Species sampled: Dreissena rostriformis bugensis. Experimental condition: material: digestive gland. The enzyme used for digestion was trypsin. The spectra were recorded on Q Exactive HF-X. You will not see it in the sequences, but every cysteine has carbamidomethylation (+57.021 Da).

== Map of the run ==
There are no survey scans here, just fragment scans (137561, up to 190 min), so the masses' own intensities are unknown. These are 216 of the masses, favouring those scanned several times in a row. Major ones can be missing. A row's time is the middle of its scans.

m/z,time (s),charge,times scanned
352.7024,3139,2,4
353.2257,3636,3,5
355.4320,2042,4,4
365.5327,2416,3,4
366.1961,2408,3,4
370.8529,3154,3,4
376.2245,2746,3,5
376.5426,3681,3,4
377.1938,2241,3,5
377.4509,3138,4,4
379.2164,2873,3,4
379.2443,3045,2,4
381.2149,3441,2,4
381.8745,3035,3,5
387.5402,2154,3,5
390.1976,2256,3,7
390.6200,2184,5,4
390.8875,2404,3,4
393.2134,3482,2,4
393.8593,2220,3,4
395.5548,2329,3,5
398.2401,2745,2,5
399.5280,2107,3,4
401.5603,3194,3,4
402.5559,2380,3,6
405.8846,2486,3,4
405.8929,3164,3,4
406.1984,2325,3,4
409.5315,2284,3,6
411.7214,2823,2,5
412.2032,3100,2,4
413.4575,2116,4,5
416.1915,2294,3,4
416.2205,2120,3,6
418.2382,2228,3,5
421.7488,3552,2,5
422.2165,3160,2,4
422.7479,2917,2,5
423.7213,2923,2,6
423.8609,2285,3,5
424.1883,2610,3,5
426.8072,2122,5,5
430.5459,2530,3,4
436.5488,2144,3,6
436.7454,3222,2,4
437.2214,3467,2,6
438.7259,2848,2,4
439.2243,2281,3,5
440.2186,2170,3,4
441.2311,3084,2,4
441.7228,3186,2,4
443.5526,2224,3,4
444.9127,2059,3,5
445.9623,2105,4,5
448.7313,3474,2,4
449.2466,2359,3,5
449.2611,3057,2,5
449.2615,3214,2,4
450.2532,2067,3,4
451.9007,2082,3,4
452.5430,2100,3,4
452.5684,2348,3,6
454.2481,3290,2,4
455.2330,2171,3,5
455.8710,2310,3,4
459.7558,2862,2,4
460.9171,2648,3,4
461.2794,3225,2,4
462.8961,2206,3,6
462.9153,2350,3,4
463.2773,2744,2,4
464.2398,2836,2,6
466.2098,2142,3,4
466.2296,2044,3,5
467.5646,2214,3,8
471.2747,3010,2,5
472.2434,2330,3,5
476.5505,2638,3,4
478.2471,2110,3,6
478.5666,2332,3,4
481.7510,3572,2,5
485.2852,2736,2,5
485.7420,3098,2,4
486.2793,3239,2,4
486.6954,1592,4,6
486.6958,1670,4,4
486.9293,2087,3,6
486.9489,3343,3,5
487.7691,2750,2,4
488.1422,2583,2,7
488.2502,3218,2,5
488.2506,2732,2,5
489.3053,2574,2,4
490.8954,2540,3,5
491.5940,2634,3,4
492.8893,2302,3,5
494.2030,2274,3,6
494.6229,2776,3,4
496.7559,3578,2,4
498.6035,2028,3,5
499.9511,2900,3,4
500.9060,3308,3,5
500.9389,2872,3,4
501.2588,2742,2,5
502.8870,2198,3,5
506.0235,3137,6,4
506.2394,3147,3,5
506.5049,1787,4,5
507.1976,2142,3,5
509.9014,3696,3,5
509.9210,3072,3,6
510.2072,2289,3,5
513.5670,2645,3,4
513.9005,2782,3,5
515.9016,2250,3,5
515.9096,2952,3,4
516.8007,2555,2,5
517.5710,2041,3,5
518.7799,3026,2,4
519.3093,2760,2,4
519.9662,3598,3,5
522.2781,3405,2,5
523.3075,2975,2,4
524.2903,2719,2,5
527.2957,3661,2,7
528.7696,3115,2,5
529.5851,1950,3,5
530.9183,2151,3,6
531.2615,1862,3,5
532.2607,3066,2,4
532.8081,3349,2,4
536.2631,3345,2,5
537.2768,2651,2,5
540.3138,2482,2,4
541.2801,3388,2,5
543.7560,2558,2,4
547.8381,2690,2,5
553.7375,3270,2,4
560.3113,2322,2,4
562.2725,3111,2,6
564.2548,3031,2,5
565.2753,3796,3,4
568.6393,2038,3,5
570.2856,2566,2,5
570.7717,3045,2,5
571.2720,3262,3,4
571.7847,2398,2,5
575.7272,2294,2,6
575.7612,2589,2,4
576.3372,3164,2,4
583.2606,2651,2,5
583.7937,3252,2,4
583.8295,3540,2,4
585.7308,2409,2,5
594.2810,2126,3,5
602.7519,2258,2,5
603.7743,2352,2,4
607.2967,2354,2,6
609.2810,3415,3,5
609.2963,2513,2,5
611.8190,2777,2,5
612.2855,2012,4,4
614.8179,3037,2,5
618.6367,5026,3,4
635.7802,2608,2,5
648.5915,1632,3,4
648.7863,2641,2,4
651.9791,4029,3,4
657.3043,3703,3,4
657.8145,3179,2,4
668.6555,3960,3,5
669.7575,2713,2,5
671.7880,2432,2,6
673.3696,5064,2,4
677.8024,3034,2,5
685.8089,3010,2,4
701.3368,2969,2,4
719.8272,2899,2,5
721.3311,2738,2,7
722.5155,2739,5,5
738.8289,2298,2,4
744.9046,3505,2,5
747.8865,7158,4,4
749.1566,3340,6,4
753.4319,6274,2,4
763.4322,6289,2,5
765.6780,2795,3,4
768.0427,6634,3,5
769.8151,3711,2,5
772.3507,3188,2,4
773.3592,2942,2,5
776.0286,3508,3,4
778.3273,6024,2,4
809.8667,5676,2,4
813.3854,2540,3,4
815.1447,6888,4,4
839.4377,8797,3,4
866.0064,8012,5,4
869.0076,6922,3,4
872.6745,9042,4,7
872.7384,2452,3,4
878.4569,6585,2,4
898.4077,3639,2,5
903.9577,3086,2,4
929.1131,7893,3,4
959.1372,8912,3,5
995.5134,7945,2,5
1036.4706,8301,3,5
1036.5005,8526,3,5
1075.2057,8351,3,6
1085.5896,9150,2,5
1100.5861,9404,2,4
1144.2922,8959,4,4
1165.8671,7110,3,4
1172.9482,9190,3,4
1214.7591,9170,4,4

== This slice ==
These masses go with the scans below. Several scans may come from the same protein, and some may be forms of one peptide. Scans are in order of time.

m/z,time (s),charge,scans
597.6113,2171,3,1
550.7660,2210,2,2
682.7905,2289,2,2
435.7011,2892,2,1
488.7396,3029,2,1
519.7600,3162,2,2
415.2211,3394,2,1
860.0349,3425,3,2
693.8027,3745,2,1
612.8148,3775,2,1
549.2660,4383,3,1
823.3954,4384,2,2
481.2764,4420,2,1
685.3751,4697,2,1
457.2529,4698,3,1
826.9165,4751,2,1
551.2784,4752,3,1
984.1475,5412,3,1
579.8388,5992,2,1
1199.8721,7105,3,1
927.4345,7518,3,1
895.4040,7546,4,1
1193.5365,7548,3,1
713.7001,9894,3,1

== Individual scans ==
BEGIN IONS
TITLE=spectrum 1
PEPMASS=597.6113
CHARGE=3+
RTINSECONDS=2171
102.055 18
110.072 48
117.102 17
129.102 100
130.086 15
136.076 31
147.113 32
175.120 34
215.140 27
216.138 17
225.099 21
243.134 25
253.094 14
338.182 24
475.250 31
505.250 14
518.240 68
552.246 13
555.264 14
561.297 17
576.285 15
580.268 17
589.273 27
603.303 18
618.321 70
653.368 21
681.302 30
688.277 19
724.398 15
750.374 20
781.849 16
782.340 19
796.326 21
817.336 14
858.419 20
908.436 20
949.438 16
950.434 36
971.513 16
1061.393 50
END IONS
Interpretation: VQHDDLASKDYPGGCK isolated at M+1
Chance of being right: 90%
Other contenders: n/a
Identified fragments: 147.113 is y1 +K; 518.240 is y5; 681.302 is y6 +Y; 796.326 is y7 +D; 781.849 is y14++; 555.264 is b10++; 129.102 is y1-H2O; 130.086 is y1-NH3; 110.072 is imm H; 136.076 is imm Y

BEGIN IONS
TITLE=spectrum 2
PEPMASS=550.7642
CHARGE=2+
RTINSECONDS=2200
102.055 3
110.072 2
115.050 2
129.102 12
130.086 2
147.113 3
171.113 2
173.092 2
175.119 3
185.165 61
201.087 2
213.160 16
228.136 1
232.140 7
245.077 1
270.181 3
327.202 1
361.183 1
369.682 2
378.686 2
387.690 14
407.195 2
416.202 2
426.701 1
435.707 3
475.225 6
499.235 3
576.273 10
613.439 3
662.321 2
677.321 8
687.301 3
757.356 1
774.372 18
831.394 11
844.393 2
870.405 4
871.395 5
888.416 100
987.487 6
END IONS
Interpretation: unassigned

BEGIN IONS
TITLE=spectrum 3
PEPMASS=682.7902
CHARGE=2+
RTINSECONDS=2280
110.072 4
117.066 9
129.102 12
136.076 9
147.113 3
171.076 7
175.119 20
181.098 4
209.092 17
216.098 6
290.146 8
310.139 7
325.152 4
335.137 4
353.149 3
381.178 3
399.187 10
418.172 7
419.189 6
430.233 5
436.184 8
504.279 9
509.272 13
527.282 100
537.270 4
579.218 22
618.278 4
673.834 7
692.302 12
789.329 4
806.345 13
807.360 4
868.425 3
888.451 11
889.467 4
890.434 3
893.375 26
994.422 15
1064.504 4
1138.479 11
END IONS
Interpretation: EPGSTSNICEDR
Chance of being right: 99%
Other contenders: n/a
Identified fragments: 175.119 is y1 +R; 290.146 is y2 +D; 419.189 is y3 +E; 579.218 is y4 +C; 692.302 is y5 +I; 806.345 is y6 +N; 893.375 is y7 +S; 994.422 is y8 +T; 1138.479 is y10 +GS; 209.092 is b2-H2O; 353.149 is b4-H2O

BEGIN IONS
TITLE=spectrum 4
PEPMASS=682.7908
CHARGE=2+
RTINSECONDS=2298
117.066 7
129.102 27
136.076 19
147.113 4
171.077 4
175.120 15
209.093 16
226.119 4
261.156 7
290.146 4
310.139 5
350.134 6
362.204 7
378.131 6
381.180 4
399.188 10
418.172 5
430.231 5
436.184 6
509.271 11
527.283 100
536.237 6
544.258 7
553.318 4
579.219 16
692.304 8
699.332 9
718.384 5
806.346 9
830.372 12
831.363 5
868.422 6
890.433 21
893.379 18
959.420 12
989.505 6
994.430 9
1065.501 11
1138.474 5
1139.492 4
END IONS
The same precursor as scan 3 and at about the same time. Shared peaks include that scan's y1, y2, y4, y5, y6, y7, y8 and y10.
Interpretation: EPGSTSNICEDR
Chance of being right: 99%
Other contenders: n/a
Identified fragments: 175.120 is y1 +R; 290.146 is y2 +D; 579.219 is y4 +CE; 692.304 is y5 +I; 806.346 is y6 +N; 893.379 is y7 +S; 994.430 is y8 +T; 1138.474 is y10 +GS; 209.093 is b2-H2O
Probable second peptide in the scan: YDKEMSSYTGGK (2+, m/z 683.30): 147.113 is y1; 261.156 is y3; 362.204 is y4; 536.237 is b4; 699.332 is y7; 830.372 is y8; 959.420 is y9

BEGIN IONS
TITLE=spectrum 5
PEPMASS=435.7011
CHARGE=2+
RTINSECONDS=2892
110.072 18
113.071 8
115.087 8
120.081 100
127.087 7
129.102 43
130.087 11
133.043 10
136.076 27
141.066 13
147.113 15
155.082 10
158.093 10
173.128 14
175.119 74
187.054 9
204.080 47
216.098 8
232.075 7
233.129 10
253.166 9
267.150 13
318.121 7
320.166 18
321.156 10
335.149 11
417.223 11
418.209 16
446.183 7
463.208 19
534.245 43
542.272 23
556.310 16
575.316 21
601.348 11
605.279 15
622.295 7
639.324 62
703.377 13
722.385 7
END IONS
Interpretation: CAPGFYR
Chance of being right: 85%
Other contenders: n/a
Identified fragments: 175.119 is y1 +R; 542.272 is y4 +GFY; 639.324 is y5 +P; 320.166 is y5++; 232.075 is b2 +CA; 158.093 is y1-NH3; 321.156 is y2-NH3; 622.295 is y5-NH3; 133.043 is a1; 204.080 is a2; 127.087 is internal-PG-CO; 155.082 is internal-PG; 120.081 is imm F; 136.076 is imm Y
Probable second peptide in the scan: KQIADFAAQCR (3+, m/z 436.56): 335.149 is y2; 463.208 is y3; 534.245 is y4; 556.310 is b5; 605.279 is y5; 703.377 is b6

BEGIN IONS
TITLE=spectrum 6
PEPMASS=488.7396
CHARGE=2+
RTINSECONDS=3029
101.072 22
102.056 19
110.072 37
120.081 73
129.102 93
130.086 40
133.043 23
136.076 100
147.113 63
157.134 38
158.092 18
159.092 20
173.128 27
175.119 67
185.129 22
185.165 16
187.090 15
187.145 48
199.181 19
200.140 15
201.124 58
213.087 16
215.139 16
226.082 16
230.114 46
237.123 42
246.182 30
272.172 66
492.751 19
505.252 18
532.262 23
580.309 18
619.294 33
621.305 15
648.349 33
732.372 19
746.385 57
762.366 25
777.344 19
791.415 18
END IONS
Interpretation: unknown

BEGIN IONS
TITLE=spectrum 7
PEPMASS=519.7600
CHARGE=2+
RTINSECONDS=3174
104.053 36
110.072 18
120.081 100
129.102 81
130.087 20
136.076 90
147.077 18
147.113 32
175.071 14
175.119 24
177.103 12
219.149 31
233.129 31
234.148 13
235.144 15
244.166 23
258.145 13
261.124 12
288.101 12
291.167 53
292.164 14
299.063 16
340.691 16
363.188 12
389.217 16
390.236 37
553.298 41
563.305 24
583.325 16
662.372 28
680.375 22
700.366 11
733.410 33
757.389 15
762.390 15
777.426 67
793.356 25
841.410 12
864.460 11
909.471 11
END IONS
Interpretation: SSMAVSSLEK
Chance of being right: 99%
Other contenders: n/a
Identified fragments: 147.113 is y1 +K; 563.305 is y5; 662.372 is y6 +V; 733.410 is y7 +A; 175.071 is b2 +SS; 129.102 is y1-H2O; 130.087 is y1-NH3; 258.145 is y2-H2O; 288.101 is b3-H2O; 147.077 is a2; 104.053 is imm M

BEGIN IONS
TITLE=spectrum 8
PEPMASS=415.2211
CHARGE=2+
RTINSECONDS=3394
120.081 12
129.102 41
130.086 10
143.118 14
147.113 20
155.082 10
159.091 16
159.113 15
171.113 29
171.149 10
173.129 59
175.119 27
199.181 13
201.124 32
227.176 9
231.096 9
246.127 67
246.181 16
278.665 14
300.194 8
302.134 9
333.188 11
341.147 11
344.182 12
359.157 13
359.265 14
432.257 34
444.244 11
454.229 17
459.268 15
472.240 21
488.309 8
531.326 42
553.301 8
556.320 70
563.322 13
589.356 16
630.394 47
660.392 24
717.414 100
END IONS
Interpretation: CLPGIGGR
Chance of being right: 50%
Other contenders: n/a
Identified fragments: 175.119 is y1 +R; 459.268 is y5; 556.320 is y6 +P; 278.665 is y6++; 246.127 is a2

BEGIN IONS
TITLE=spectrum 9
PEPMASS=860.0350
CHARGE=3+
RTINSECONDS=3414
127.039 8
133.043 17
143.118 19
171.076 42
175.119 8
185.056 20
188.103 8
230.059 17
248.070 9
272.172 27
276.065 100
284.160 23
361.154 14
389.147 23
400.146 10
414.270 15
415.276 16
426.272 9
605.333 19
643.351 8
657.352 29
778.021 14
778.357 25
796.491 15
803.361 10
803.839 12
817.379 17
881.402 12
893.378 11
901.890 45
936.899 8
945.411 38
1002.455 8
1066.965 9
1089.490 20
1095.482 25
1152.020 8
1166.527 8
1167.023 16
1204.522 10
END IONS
Interpretation: CDIGGSVSPVCNQDSGQCPCKPR
Chance of being right: 99%
Other contenders: n/a
Identified fragments: 175.119 is y1 +R; 272.172 is y2 +P; 657.352 is y5 +PCK; 817.379 is y6 +C; 1002.455 is y8 +GQ; 1089.490 is y9 +S; 1204.522 is y10 +D; 803.839 is y13++ +CNQ; 901.890 is y15++ +PV; 945.411 is y16++ +S; 1066.965 is y19++ +GSV; 1095.482 is y20++ +G; 1152.020 is y21++ +I; 276.065 is b2 +CD; 389.147 is b3 +I; 893.378 is y15-NH3++; 936.899 is y16-NH3++; 133.043 is a1; 248.070 is a2; 361.154 is a3; 284.160 is internal-VSP

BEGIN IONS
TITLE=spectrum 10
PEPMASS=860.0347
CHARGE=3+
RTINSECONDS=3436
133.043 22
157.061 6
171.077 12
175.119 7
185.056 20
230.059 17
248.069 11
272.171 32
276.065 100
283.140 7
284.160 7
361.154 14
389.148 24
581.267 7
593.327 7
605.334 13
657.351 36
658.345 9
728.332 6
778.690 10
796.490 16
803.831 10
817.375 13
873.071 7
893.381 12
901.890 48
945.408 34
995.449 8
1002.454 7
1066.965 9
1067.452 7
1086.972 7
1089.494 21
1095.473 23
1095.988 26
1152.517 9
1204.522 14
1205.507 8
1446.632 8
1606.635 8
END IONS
The same precursor as scan 9 and at about the same time. Shared peaks include that scan's y8, y9, y10, y13++, y15++, y16++, y19++ and y20++.
Interpretation: CDIGGSVSPVCNQDSGQCPCKPR
Chance of being right: 99%
Other contenders: n/a
Identified fragments: 175.119 is y1 +R; 272.171 is y2 +P; 657.351 is y5 +PCK; 817.375 is y6 +C; 1002.454 is y8 +GQ; 1089.494 is y9 +S; 1204.522 is y10 +D; 1446.632 is y12 +NQ; 1606.635 is y13 +C; 803.831 is y13++; 901.890 is y15++ +PV; 945.408 is y16++ +S; 1066.965 is y19++ +GSV; 1095.473 is y20++ +G; 276.065 is b2 +CD; 389.148 is b3 +I; 893.381 is y15-NH3++; 1086.972 is y20-NH3++; 133.043 is a1; 248.069 is a2; 361.154 is a3; 284.160 is internal-VSP

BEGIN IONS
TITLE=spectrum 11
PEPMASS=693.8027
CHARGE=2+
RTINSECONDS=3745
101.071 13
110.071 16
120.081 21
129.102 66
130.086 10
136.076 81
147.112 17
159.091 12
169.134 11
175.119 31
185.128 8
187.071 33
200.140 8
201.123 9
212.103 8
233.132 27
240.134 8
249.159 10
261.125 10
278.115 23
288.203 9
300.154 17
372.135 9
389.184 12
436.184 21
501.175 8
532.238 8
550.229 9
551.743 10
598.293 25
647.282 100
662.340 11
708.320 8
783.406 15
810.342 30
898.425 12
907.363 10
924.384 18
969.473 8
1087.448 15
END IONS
Interpretation: EGLYNYPNCEK
Chance of being right: 99%
Other contenders: n/a
Identified fragments: 147.112 is y1 +K; 436.184 is y3 +CE; 550.229 is y4 +N; 647.282 is y5 +P; 810.342 is y6 +Y; 924.384 is y7 +N; 1087.448 is y8 +Y; 187.071 is b2 +EG; 300.154 is b3 +L; 129.102 is y1-H2O; 130.086 is y1-NH3; 907.363 is y7-NH3; 212.103 is internal-PN; 278.115 is internal-YN; 372.135 is internal-PNC; 501.175 is internal-PNCE; 136.076 is imm Y

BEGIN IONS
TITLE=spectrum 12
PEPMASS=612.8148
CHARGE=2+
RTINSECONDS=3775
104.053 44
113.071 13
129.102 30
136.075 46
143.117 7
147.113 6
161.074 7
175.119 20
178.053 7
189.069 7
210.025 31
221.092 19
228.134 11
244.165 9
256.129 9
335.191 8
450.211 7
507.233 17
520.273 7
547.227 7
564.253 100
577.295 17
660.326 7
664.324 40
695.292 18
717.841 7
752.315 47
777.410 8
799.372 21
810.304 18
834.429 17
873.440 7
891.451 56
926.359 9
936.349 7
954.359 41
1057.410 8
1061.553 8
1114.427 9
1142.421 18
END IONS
Interpretation: YGIGGLSGGGATSK
Chance of being right: 99%
Other contenders: n/a
Identified fragments: 147.113 is y1 +K; 335.191 is y3 +TS; 520.273 is y6 +GGA; 577.295 is y7 +G; 664.324 is y8 +S; 777.410 is y9 +L; 834.429 is y10 +G; 891.451 is y11 +G; 1061.553 is y13 +GI; 221.092 is b2 +YG; 129.102 is y1-H2O; 873.440 is y11-H2O; 228.134 is internal-GIG; 136.075 is imm Y

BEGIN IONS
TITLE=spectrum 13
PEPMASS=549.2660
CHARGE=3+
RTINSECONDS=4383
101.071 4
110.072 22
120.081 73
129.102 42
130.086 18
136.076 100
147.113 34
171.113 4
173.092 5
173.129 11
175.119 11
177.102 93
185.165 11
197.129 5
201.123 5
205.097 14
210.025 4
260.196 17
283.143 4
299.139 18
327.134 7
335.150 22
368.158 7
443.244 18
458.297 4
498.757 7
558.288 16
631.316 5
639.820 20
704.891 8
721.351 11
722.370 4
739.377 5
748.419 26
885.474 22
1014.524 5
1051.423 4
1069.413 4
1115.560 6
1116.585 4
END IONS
Interpretation: GFYYTEHGSGSSLLK
Chance of being right: 99%
Other contenders: n/a
Identified fragments: 147.113 is y1 +K; 260.196 is y2 +L; 748.419 is y8; 885.474 is y9 +H; 443.244 is y9++; 1014.524 is y10 +E; 1115.560 is y11 +T; 558.288 is y11++; 639.820 is y12++ +Y; 721.351 is y13++ +Y; 205.097 is b2 +GF; 368.158 is b3 +Y; 129.102 is y1-H2O; 130.086 is y1-NH3; 498.757 is y10-H2O++; 177.102 is a2; 173.129 is internal-SL-CO; 201.123 is internal-SL; 299.139 is internal-YY-CO; 327.134 is internal-YY; 110.072 is imm H; 120.081 is imm F; 136.076 is imm Y

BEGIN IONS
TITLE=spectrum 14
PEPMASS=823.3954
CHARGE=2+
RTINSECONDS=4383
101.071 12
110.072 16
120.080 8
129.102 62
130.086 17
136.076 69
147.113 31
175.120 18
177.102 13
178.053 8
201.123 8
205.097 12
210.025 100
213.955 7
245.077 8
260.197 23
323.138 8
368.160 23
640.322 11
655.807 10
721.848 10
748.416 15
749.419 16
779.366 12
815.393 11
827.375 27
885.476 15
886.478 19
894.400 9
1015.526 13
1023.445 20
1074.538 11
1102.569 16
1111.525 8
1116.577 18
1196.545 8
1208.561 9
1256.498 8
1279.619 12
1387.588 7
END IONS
The same neutral mass as scan 13, at another charge and at about the same time. The peaks in common include that scan's b2, b3, y1, y2, y8 and y9.
Interpretation: GFYYTEHGSGSSLLK
Chance of being right: 90%
Other contenders: n/a
Identified fragments: 147.113 is y1 +K; 260.197 is y2 +L; 748.416 is y8; 885.476 is y9 +H; 205.097 is b2 +GF; 368.160 is b3 +Y; 129.102 is y1-H2O; 130.086 is y1-NH3; 177.102 is a2; 110.072 is imm H; 120.080 is imm F; 136.076 is imm Y

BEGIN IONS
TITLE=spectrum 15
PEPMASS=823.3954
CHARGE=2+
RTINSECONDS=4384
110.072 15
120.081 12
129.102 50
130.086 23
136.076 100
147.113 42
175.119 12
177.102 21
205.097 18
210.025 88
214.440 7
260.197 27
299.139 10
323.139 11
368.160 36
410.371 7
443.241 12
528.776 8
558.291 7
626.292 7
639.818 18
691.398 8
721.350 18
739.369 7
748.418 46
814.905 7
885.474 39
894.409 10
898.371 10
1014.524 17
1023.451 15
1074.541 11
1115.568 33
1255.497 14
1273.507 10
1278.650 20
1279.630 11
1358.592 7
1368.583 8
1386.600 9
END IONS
Same precursor as scan 14 and at about the same time. Shared peaks include scan 14's b2, b3, y1, y2, y8 and y9.
Interpretation: GFYYTEHGSGSSLLK
Chance of being right: 99%
Other contenders: n/a
Identified fragments: 147.113 is y1 +K; 260.197 is y2 +L; 691.398 is y7; 748.418 is y8 +G; 885.474 is y9 +H; 443.241 is y9++; 1014.524 is y10 +E; 1115.568 is y11 +T; 558.291 is y11++; 639.818 is y12++ +Y; 721.350 is y13++ +Y; 205.097 is b2 +GF; 368.160 is b3 +Y; 898.371 is b7; 1273.507 is b12; 1386.600 is b13 +L; 129.102 is y1-H2O; 130.086 is y1-NH3; 1255.497 is b12-H2O; 1368.583 is b13-H2O; 177.102 is a2; 1358.592 is a13; 110.072 is imm H; 120.081 is imm F; 136.076 is imm Y

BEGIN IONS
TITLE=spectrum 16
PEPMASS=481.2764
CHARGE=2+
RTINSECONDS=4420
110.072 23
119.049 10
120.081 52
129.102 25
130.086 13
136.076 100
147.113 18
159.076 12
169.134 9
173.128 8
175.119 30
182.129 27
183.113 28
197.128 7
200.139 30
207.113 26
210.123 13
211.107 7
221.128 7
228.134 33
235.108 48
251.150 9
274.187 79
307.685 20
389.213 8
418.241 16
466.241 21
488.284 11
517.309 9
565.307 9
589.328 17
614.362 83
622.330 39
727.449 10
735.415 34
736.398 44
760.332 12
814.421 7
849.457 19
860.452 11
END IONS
Interpretation: YALPVGSVR
Chance of being right: 99%
Other contenders: n/a
Identified fragments: 175.119 is y1 +R; 274.187 is y2 +V; 418.241 is y4 +GS; 517.309 is y5 +V; 614.362 is y6 +P; 307.685 is y6++; 727.449 is y7 +L; 235.108 is b2 +YA; 207.113 is a2; 169.134 is internal-PV-CO; 197.128 is internal-PV; 136.076 is imm Y
Probable second peptide in the scan: INLGVGAYR (2+, m/z 481.77): 228.134 is b2; 466.241 is y4; 565.307 is y5; 622.330 is y6; 735.415 is y7; 849.457 is y8

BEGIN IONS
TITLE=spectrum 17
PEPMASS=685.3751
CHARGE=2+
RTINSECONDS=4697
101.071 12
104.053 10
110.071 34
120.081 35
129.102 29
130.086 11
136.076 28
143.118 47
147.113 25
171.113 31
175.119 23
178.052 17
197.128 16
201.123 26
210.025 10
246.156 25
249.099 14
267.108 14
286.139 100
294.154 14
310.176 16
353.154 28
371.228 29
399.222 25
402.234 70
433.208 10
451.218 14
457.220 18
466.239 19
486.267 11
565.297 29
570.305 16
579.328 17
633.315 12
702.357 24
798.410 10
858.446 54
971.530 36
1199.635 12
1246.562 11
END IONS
Interpretation: AVDIIGVHYPGTK
Chance of being right: 99%
Other contenders: n/a
Identified fragments: 147.113 is y1 +K; 402.234 is y4 +PGT; 565.297 is y5 +Y; 702.357 is y6 +H; 858.446 is y8 +GV; 971.530 is y9 +I; 486.267 is y9++; 1199.635 is y11 +DI; 171.113 is b2 +AV; 286.139 is b3 +D; 399.222 is b4 +I; 129.102 is y1-H2O; 130.086 is y1-NH3; 143.118 is a2; 371.228 is a4; 294.154 is internal-GVH; 457.220 is internal-GVHY; 110.071 is imm H; 136.076 is imm Y
Probable second peptide in the scan: TNHIIM(+15.99)TMGSDFQYQNAHHWYK (4+, m/z 685.31): 310.176 is y2; 353.154 is b3; 466.239 is b4; 579.328 is b5; 633.315 is y4

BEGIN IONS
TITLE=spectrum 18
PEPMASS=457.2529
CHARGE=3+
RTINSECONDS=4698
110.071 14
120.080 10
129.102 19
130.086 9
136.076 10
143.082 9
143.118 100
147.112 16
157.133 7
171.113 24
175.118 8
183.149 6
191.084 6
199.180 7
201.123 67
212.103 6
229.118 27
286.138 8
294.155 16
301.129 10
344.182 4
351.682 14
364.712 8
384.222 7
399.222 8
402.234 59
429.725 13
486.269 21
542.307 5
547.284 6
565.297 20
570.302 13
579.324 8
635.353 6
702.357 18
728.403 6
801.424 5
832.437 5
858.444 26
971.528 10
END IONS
The same neutral mass as scan 17, in a different charge state and at about the same time. Shared peaks include that scan's b4, y1, y4, y5, y6, y8, y9 and y9++.
Interpretation: AVDIIGVHYPGTK
Chance of being right: 99%
Other contenders: n/a
Identified fragments: 147.112 is y1 +K; 402.234 is y4 +PGT; 565.297 is y5 +Y; 702.357 is y6 +H; 351.682 is y6++; 801.424 is y7 +V; 858.444 is y8 +G; 429.725 is y8++; 971.528 is y9 +I; 486.269 is y9++; 171.113 is b2 +AV; 286.138 is b3 +D; 399.222 is b4 +I; 129.102 is y1-H2O; 130.086 is y1-NH3; 384.222 is y4-H2O; 547.284 is y5-H2O; 143.118 is a2; 201.123 is internal-DI-CO; 229.118 is internal-DI; 294.155 is internal-GVH; 301.129 is internal-HY; 110.071 is imm H; 136.076 is imm Y

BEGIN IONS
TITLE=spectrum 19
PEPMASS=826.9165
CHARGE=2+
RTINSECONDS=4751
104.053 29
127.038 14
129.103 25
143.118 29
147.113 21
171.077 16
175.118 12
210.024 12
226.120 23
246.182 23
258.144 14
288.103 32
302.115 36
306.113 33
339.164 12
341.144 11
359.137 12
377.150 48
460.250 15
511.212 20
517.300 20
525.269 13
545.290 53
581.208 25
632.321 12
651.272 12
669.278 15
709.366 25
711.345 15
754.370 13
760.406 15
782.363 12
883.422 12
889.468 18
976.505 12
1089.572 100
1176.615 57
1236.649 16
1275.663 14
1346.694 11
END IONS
Interpretation: SSMAVSSLEKDLQEK isolated at M+1
Chance of being right: 99%
Other contenders: n/a
Identified fragments: 147.113 is y1 +K; 517.300 is y4 +LQE; 632.321 is y5 +D; 760.406 is y6 +K; 889.468 is y7 +E; 1089.572 is y9 +SL; 545.290 is y9++; 1176.615 is y10 +S; 1275.663 is y11 +V; 1346.694 is y12 +A; 306.113 is b3 +SSM; 377.150 is b4 +A; 129.103 is y1-H2O; 258.144 is y2-H2O; 288.103 is b3-H2O; 359.137 is b4-H2O; 104.053 is imm M

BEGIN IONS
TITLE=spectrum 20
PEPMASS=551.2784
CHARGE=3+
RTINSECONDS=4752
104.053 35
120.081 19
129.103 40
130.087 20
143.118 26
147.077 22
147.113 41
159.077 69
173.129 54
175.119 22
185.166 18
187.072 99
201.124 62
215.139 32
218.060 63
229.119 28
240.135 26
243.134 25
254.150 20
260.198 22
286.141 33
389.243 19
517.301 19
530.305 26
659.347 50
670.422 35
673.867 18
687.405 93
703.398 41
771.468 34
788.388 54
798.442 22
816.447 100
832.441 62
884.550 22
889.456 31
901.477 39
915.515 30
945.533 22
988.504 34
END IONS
Interpretation: SSMAVSSLEKDLQEK
Chance of being right: 90%
Other contenders: n/a
Identified fragments: 147.113 is y1 +K; 517.301 is y4 +LQE; 889.456 is y7 +EKD; 673.867 is y12++; 129.103 is y1-H2O; 130.087 is y1-NH3; 147.077 is a2; 104.053 is imm M

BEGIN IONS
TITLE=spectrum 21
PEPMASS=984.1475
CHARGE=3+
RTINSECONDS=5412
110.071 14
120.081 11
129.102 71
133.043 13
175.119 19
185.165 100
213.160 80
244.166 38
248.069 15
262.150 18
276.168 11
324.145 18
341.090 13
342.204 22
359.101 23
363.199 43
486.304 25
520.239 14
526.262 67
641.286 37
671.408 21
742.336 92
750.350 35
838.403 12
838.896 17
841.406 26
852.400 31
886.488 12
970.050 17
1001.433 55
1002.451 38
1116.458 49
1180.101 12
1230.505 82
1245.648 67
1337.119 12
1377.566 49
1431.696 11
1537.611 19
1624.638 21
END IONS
Interpretation: no confident match

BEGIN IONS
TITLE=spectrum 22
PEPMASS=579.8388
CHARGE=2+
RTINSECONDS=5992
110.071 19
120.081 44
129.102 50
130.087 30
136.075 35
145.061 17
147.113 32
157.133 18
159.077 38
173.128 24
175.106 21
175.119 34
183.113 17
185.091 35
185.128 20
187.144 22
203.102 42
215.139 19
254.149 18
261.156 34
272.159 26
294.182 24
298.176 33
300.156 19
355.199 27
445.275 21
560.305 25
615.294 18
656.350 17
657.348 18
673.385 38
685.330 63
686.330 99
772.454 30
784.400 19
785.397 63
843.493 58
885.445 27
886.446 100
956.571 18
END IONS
Interpretation: TTIAVLDALNK
Chance of being right: 99%
Other contenders: n/a
Identified fragments: 147.113 is y1 +K; 261.156 is y2 +N; 445.275 is y4 +AL; 560.305 is y5 +D; 673.385 is y6 +L; 772.454 is y7 +V; 843.493 is y8 +A; 956.571 is y9 +I; 203.102 is b2 +TT; 129.102 is y1-H2O; 130.087 is y1-NH3; 185.091 is b2-H2O; 298.176 is b3-H2O; 175.106 is a2; 300.156 is internal-LDA

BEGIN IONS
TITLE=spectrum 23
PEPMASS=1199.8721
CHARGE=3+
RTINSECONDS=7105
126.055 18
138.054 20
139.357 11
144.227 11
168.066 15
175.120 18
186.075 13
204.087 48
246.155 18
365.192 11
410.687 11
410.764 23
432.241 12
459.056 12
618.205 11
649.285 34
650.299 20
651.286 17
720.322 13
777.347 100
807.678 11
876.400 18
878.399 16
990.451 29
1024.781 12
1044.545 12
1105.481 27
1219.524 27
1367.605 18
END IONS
Interpretation: TTQM(+15.99)AIDTGKPLWSSEDYSTFNDNVGAGCWAR isolated at M+3
Chance of being right: 75%
Other contenders: TTQMAIDTGKP(+15.99)LWSSEDYSTFNDNVGAGCWAR isolated at M+3 - 5%
Same sequence; the site is what is uncertain.
Identified fragments (first sequence): 175.120 is y1 +R; 246.155 is y2 +A; 432.241 is y3 +W; 649.285 is y5 +GC; 720.322 is y6 +A; 876.400 is y8 +VG; 990.451 is y9 +N; 1105.481 is y10 +D; 1219.524 is y11 +N; 777.347 is b7; 878.399 is b8 +T

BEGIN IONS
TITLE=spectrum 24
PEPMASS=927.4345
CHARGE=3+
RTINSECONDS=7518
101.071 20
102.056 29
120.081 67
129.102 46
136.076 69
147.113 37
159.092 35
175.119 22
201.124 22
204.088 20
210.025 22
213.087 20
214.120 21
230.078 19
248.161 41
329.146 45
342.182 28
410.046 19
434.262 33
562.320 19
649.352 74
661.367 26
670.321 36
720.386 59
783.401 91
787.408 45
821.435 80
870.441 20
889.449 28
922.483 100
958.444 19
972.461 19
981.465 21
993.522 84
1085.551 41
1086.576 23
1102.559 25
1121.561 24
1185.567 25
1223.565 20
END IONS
Interpretation: no reliable match

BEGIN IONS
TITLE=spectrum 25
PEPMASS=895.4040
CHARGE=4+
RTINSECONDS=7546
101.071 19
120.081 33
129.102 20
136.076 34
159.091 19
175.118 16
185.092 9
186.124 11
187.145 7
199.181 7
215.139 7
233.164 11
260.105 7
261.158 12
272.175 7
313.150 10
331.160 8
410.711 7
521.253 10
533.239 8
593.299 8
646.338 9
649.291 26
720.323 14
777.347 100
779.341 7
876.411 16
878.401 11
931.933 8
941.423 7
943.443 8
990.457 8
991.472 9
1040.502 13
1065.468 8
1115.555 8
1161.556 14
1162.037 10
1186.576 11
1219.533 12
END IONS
Interpretation: TTQMAIDTGKPLWSSEDYSTFNDNVGAGCWAR
Chance of being right: 90%
Other contenders: n/a
Identified fragments: 175.118 is y1 +R; 649.291 is y5; 720.323 is y6 +A; 777.347 is y7 +G; 876.411 is y8 +V; 990.457 is y9 +N; 1219.533 is y11 +ND; 331.160 is b3 +TTQ; 533.239 is b5 +MA; 185.092 is b2-H2O; 313.150 is b3-H2O; 186.124 is internal-GK; 260.105 is internal-QM; 101.071 is imm Q; 120.081 is imm F; 136.076 is imm Y; 159.091 is imm W

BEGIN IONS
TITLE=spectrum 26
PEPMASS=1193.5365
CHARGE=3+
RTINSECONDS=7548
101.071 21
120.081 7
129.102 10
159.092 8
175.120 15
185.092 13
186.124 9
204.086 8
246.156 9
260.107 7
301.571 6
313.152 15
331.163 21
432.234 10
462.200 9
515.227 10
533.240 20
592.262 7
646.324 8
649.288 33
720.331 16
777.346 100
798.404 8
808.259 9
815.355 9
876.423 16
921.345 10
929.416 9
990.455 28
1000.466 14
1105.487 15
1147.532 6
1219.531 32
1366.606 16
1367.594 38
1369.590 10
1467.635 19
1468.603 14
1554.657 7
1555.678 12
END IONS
The same neutral mass as scan 25, at another charge and at about the same time. Shared peaks include that scan's b5, y1, y5, y6, y7, y8, y9 and y11.
Interpretation: TTQMAIDTGKPLWSSEDYSTFNDNVGAGCWAR
Chance of being right: 99%
Other contenders: n/a
Identified fragments: 175.120 is y1 +R; 246.156 is y2 +A; 432.234 is y3 +W; 592.262 is y4 +C; 649.288 is y5 +G; 720.331 is y6 +A; 777.346 is y7 +G; 876.423 is y8 +V; 990.455 is y9 +N; 1105.487 is y10 +D; 1219.531 is y11 +N; 1366.606 is y12 +F; 1467.635 is y13 +T; 1554.657 is y14 +S; 331.163 is b3 +TTQ; 462.200 is b4 +M; 533.240 is b5 +A; 646.324 is b6 +I; 185.092 is b2-H2O; 313.152 is b3-H2O; 515.227 is b5-H2O; 186.124 is internal-GK; 260.107 is internal-QM; 101.071 is imm Q; 120.081 is imm F; 159.092 is imm W

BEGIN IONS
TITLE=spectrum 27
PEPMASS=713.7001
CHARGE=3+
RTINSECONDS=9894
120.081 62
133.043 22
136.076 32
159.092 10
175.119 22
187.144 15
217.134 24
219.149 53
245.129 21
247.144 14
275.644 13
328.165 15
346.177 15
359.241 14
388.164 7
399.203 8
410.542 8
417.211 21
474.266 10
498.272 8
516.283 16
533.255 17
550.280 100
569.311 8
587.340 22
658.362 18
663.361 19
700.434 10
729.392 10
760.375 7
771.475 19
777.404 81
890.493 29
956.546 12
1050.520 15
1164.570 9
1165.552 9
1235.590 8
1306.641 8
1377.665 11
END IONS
Interpretation: FVPFTAVAAANCINIPFMR
Chance of being right: 99%
Other contenders: n/a
Identified fragments: 175.119 is y1 +R; 550.280 is y4 +PFM; 275.644 is y4++; 777.404 is y6 +NI; 890.493 is y7 +I; 1050.520 is y8 +C; 1164.570 is y9 +N; 1235.590 is y10 +A; 1306.641 is y11 +A; 1377.665 is y12 +A; 247.144 is b2 +FV; 533.255 is y4-NH3; 760.375 is y6-NH3; 219.149 is a2; 217.134 is internal-PF-CO; 245.129 is internal-PF; 328.165 is internal-AAAN; 346.177 is internal-PFT; 388.164 is internal-NCI; 417.211 is internal-PFTA; 516.283 is internal-PFTAV; 120.081 is imm F; 133.043 is imm C(cam)
Probable second peptide in the scan: ECADAYFCYGQALLDLAR (3+, m/z 712.66): 359.241 is y3; 474.266 is y4; 700.434 is y6; 771.475 is y7; 956.546 is y9

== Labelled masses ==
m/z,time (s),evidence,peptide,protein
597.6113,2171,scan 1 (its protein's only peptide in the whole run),VQHDDLASKDYPGGCK isolated at M+1,MaoC-like domain-containing protein (A0A9D4HE16) (rests on one peptide)
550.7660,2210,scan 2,unknown,-
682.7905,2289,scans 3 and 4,EPGSTSNICEDR,Laminin subunit alpha (A0A9D4HB69)
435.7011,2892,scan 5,CAPGFYR,Laminin subunit alpha (A0A9D4HB69)
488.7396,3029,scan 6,unknown,-
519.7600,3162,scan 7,SSMAVSSLEK,Sideroflexin-1 (A0A9D4IVP2)
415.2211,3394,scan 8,CLPGIGGR (uncertain),"Laminin subunit alpha (A0A9D4HB69), if the peptide is right"
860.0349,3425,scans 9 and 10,CDIGGSVSPVCNQDSGQCPCKPR,Laminin subunit alpha (A0A9D4HB69)
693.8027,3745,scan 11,EGLYNYPNCEK,Laminin subunit alpha (A0A9D4HB69)
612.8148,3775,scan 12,YGIGGLSGGGATSK,galactosylceramidase (A0A9D3YXM8)
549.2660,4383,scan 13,GFYYTEHGSGSSLLK,galactosylceramidase (A0A9D3YXM8)
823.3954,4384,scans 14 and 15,GFYYTEHGSGSSLLK,galactosylceramidase (A0A9D3YXM8)
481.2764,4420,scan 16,YALPVGSVR,Laminin subunit alpha (A0A9D4HB69)
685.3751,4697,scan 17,AVDIIGVHYPGTK,galactosylceramidase (A0A9D3YXM8)
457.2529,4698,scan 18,AVDIIGVHYPGTK,galactosylceramidase (A0A9D3YXM8)
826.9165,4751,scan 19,SSMAVSSLEKDLQEK isolated at M+1,Sideroflexin-1 (A0A9D4IVP2)
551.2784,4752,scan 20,SSMAVSSLEKDLQEK,Sideroflexin-1 (A0A9D4IVP2)
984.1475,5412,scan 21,unknown,-
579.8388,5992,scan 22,TTIAVLDALNK,Laminin subunit alpha (A0A9D4HB69)
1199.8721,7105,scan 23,TTQM(+15.99)AIDTGKPLWSSEDYSTFNDNVGAGCWAR isolated at M+3 (site uncertain),galactosylceramidase (A0A9D3YXM8)
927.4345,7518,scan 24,unknown,-
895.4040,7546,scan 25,TTQMAIDTGKPLWSSEDYSTFNDNVGAGCWAR,galactosylceramidase (A0A9D3YXM8)
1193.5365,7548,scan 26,TTQMAIDTGKPLWSSEDYSTFNDNVGAGCWAR,galactosylceramidase (A0A9D3YXM8)
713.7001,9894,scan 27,FVPFTAVAAANCINIPFMR,Sideroflexin-1 (A0A9D4IVP2)

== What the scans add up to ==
- Scans 3, 4, 5, 9, 10, 11, 16 and 22: 6 peptides of Laminin subunit alpha (DPMN_105211, A0A9D4HB69, Dreissena polymorpha). These scans cover residues 628-639, 657-663, 705-715, 830-852, 1213-1221 and 1641-1651 of its 2126 residues. Scan 8 may belong here too.
- Scans 7, 19, 20 and 27: 3 peptides of Sideroflexin-1 (DPMN_168174, A0A9D4IVP2, Dreissena polymorpha). These scans cover residues 8-26 and 120-134 of its 151 residues.
- Scans 12, 13, 14, 15, 17, 18, 23, 25 and 26: 4 peptides of galactosylceramidase (DPMN_066583, A0A9D3YXM8, Dreissena polymorpha). These scans cover residues 38-51, 228-272 and 336-350 of its 433 residues.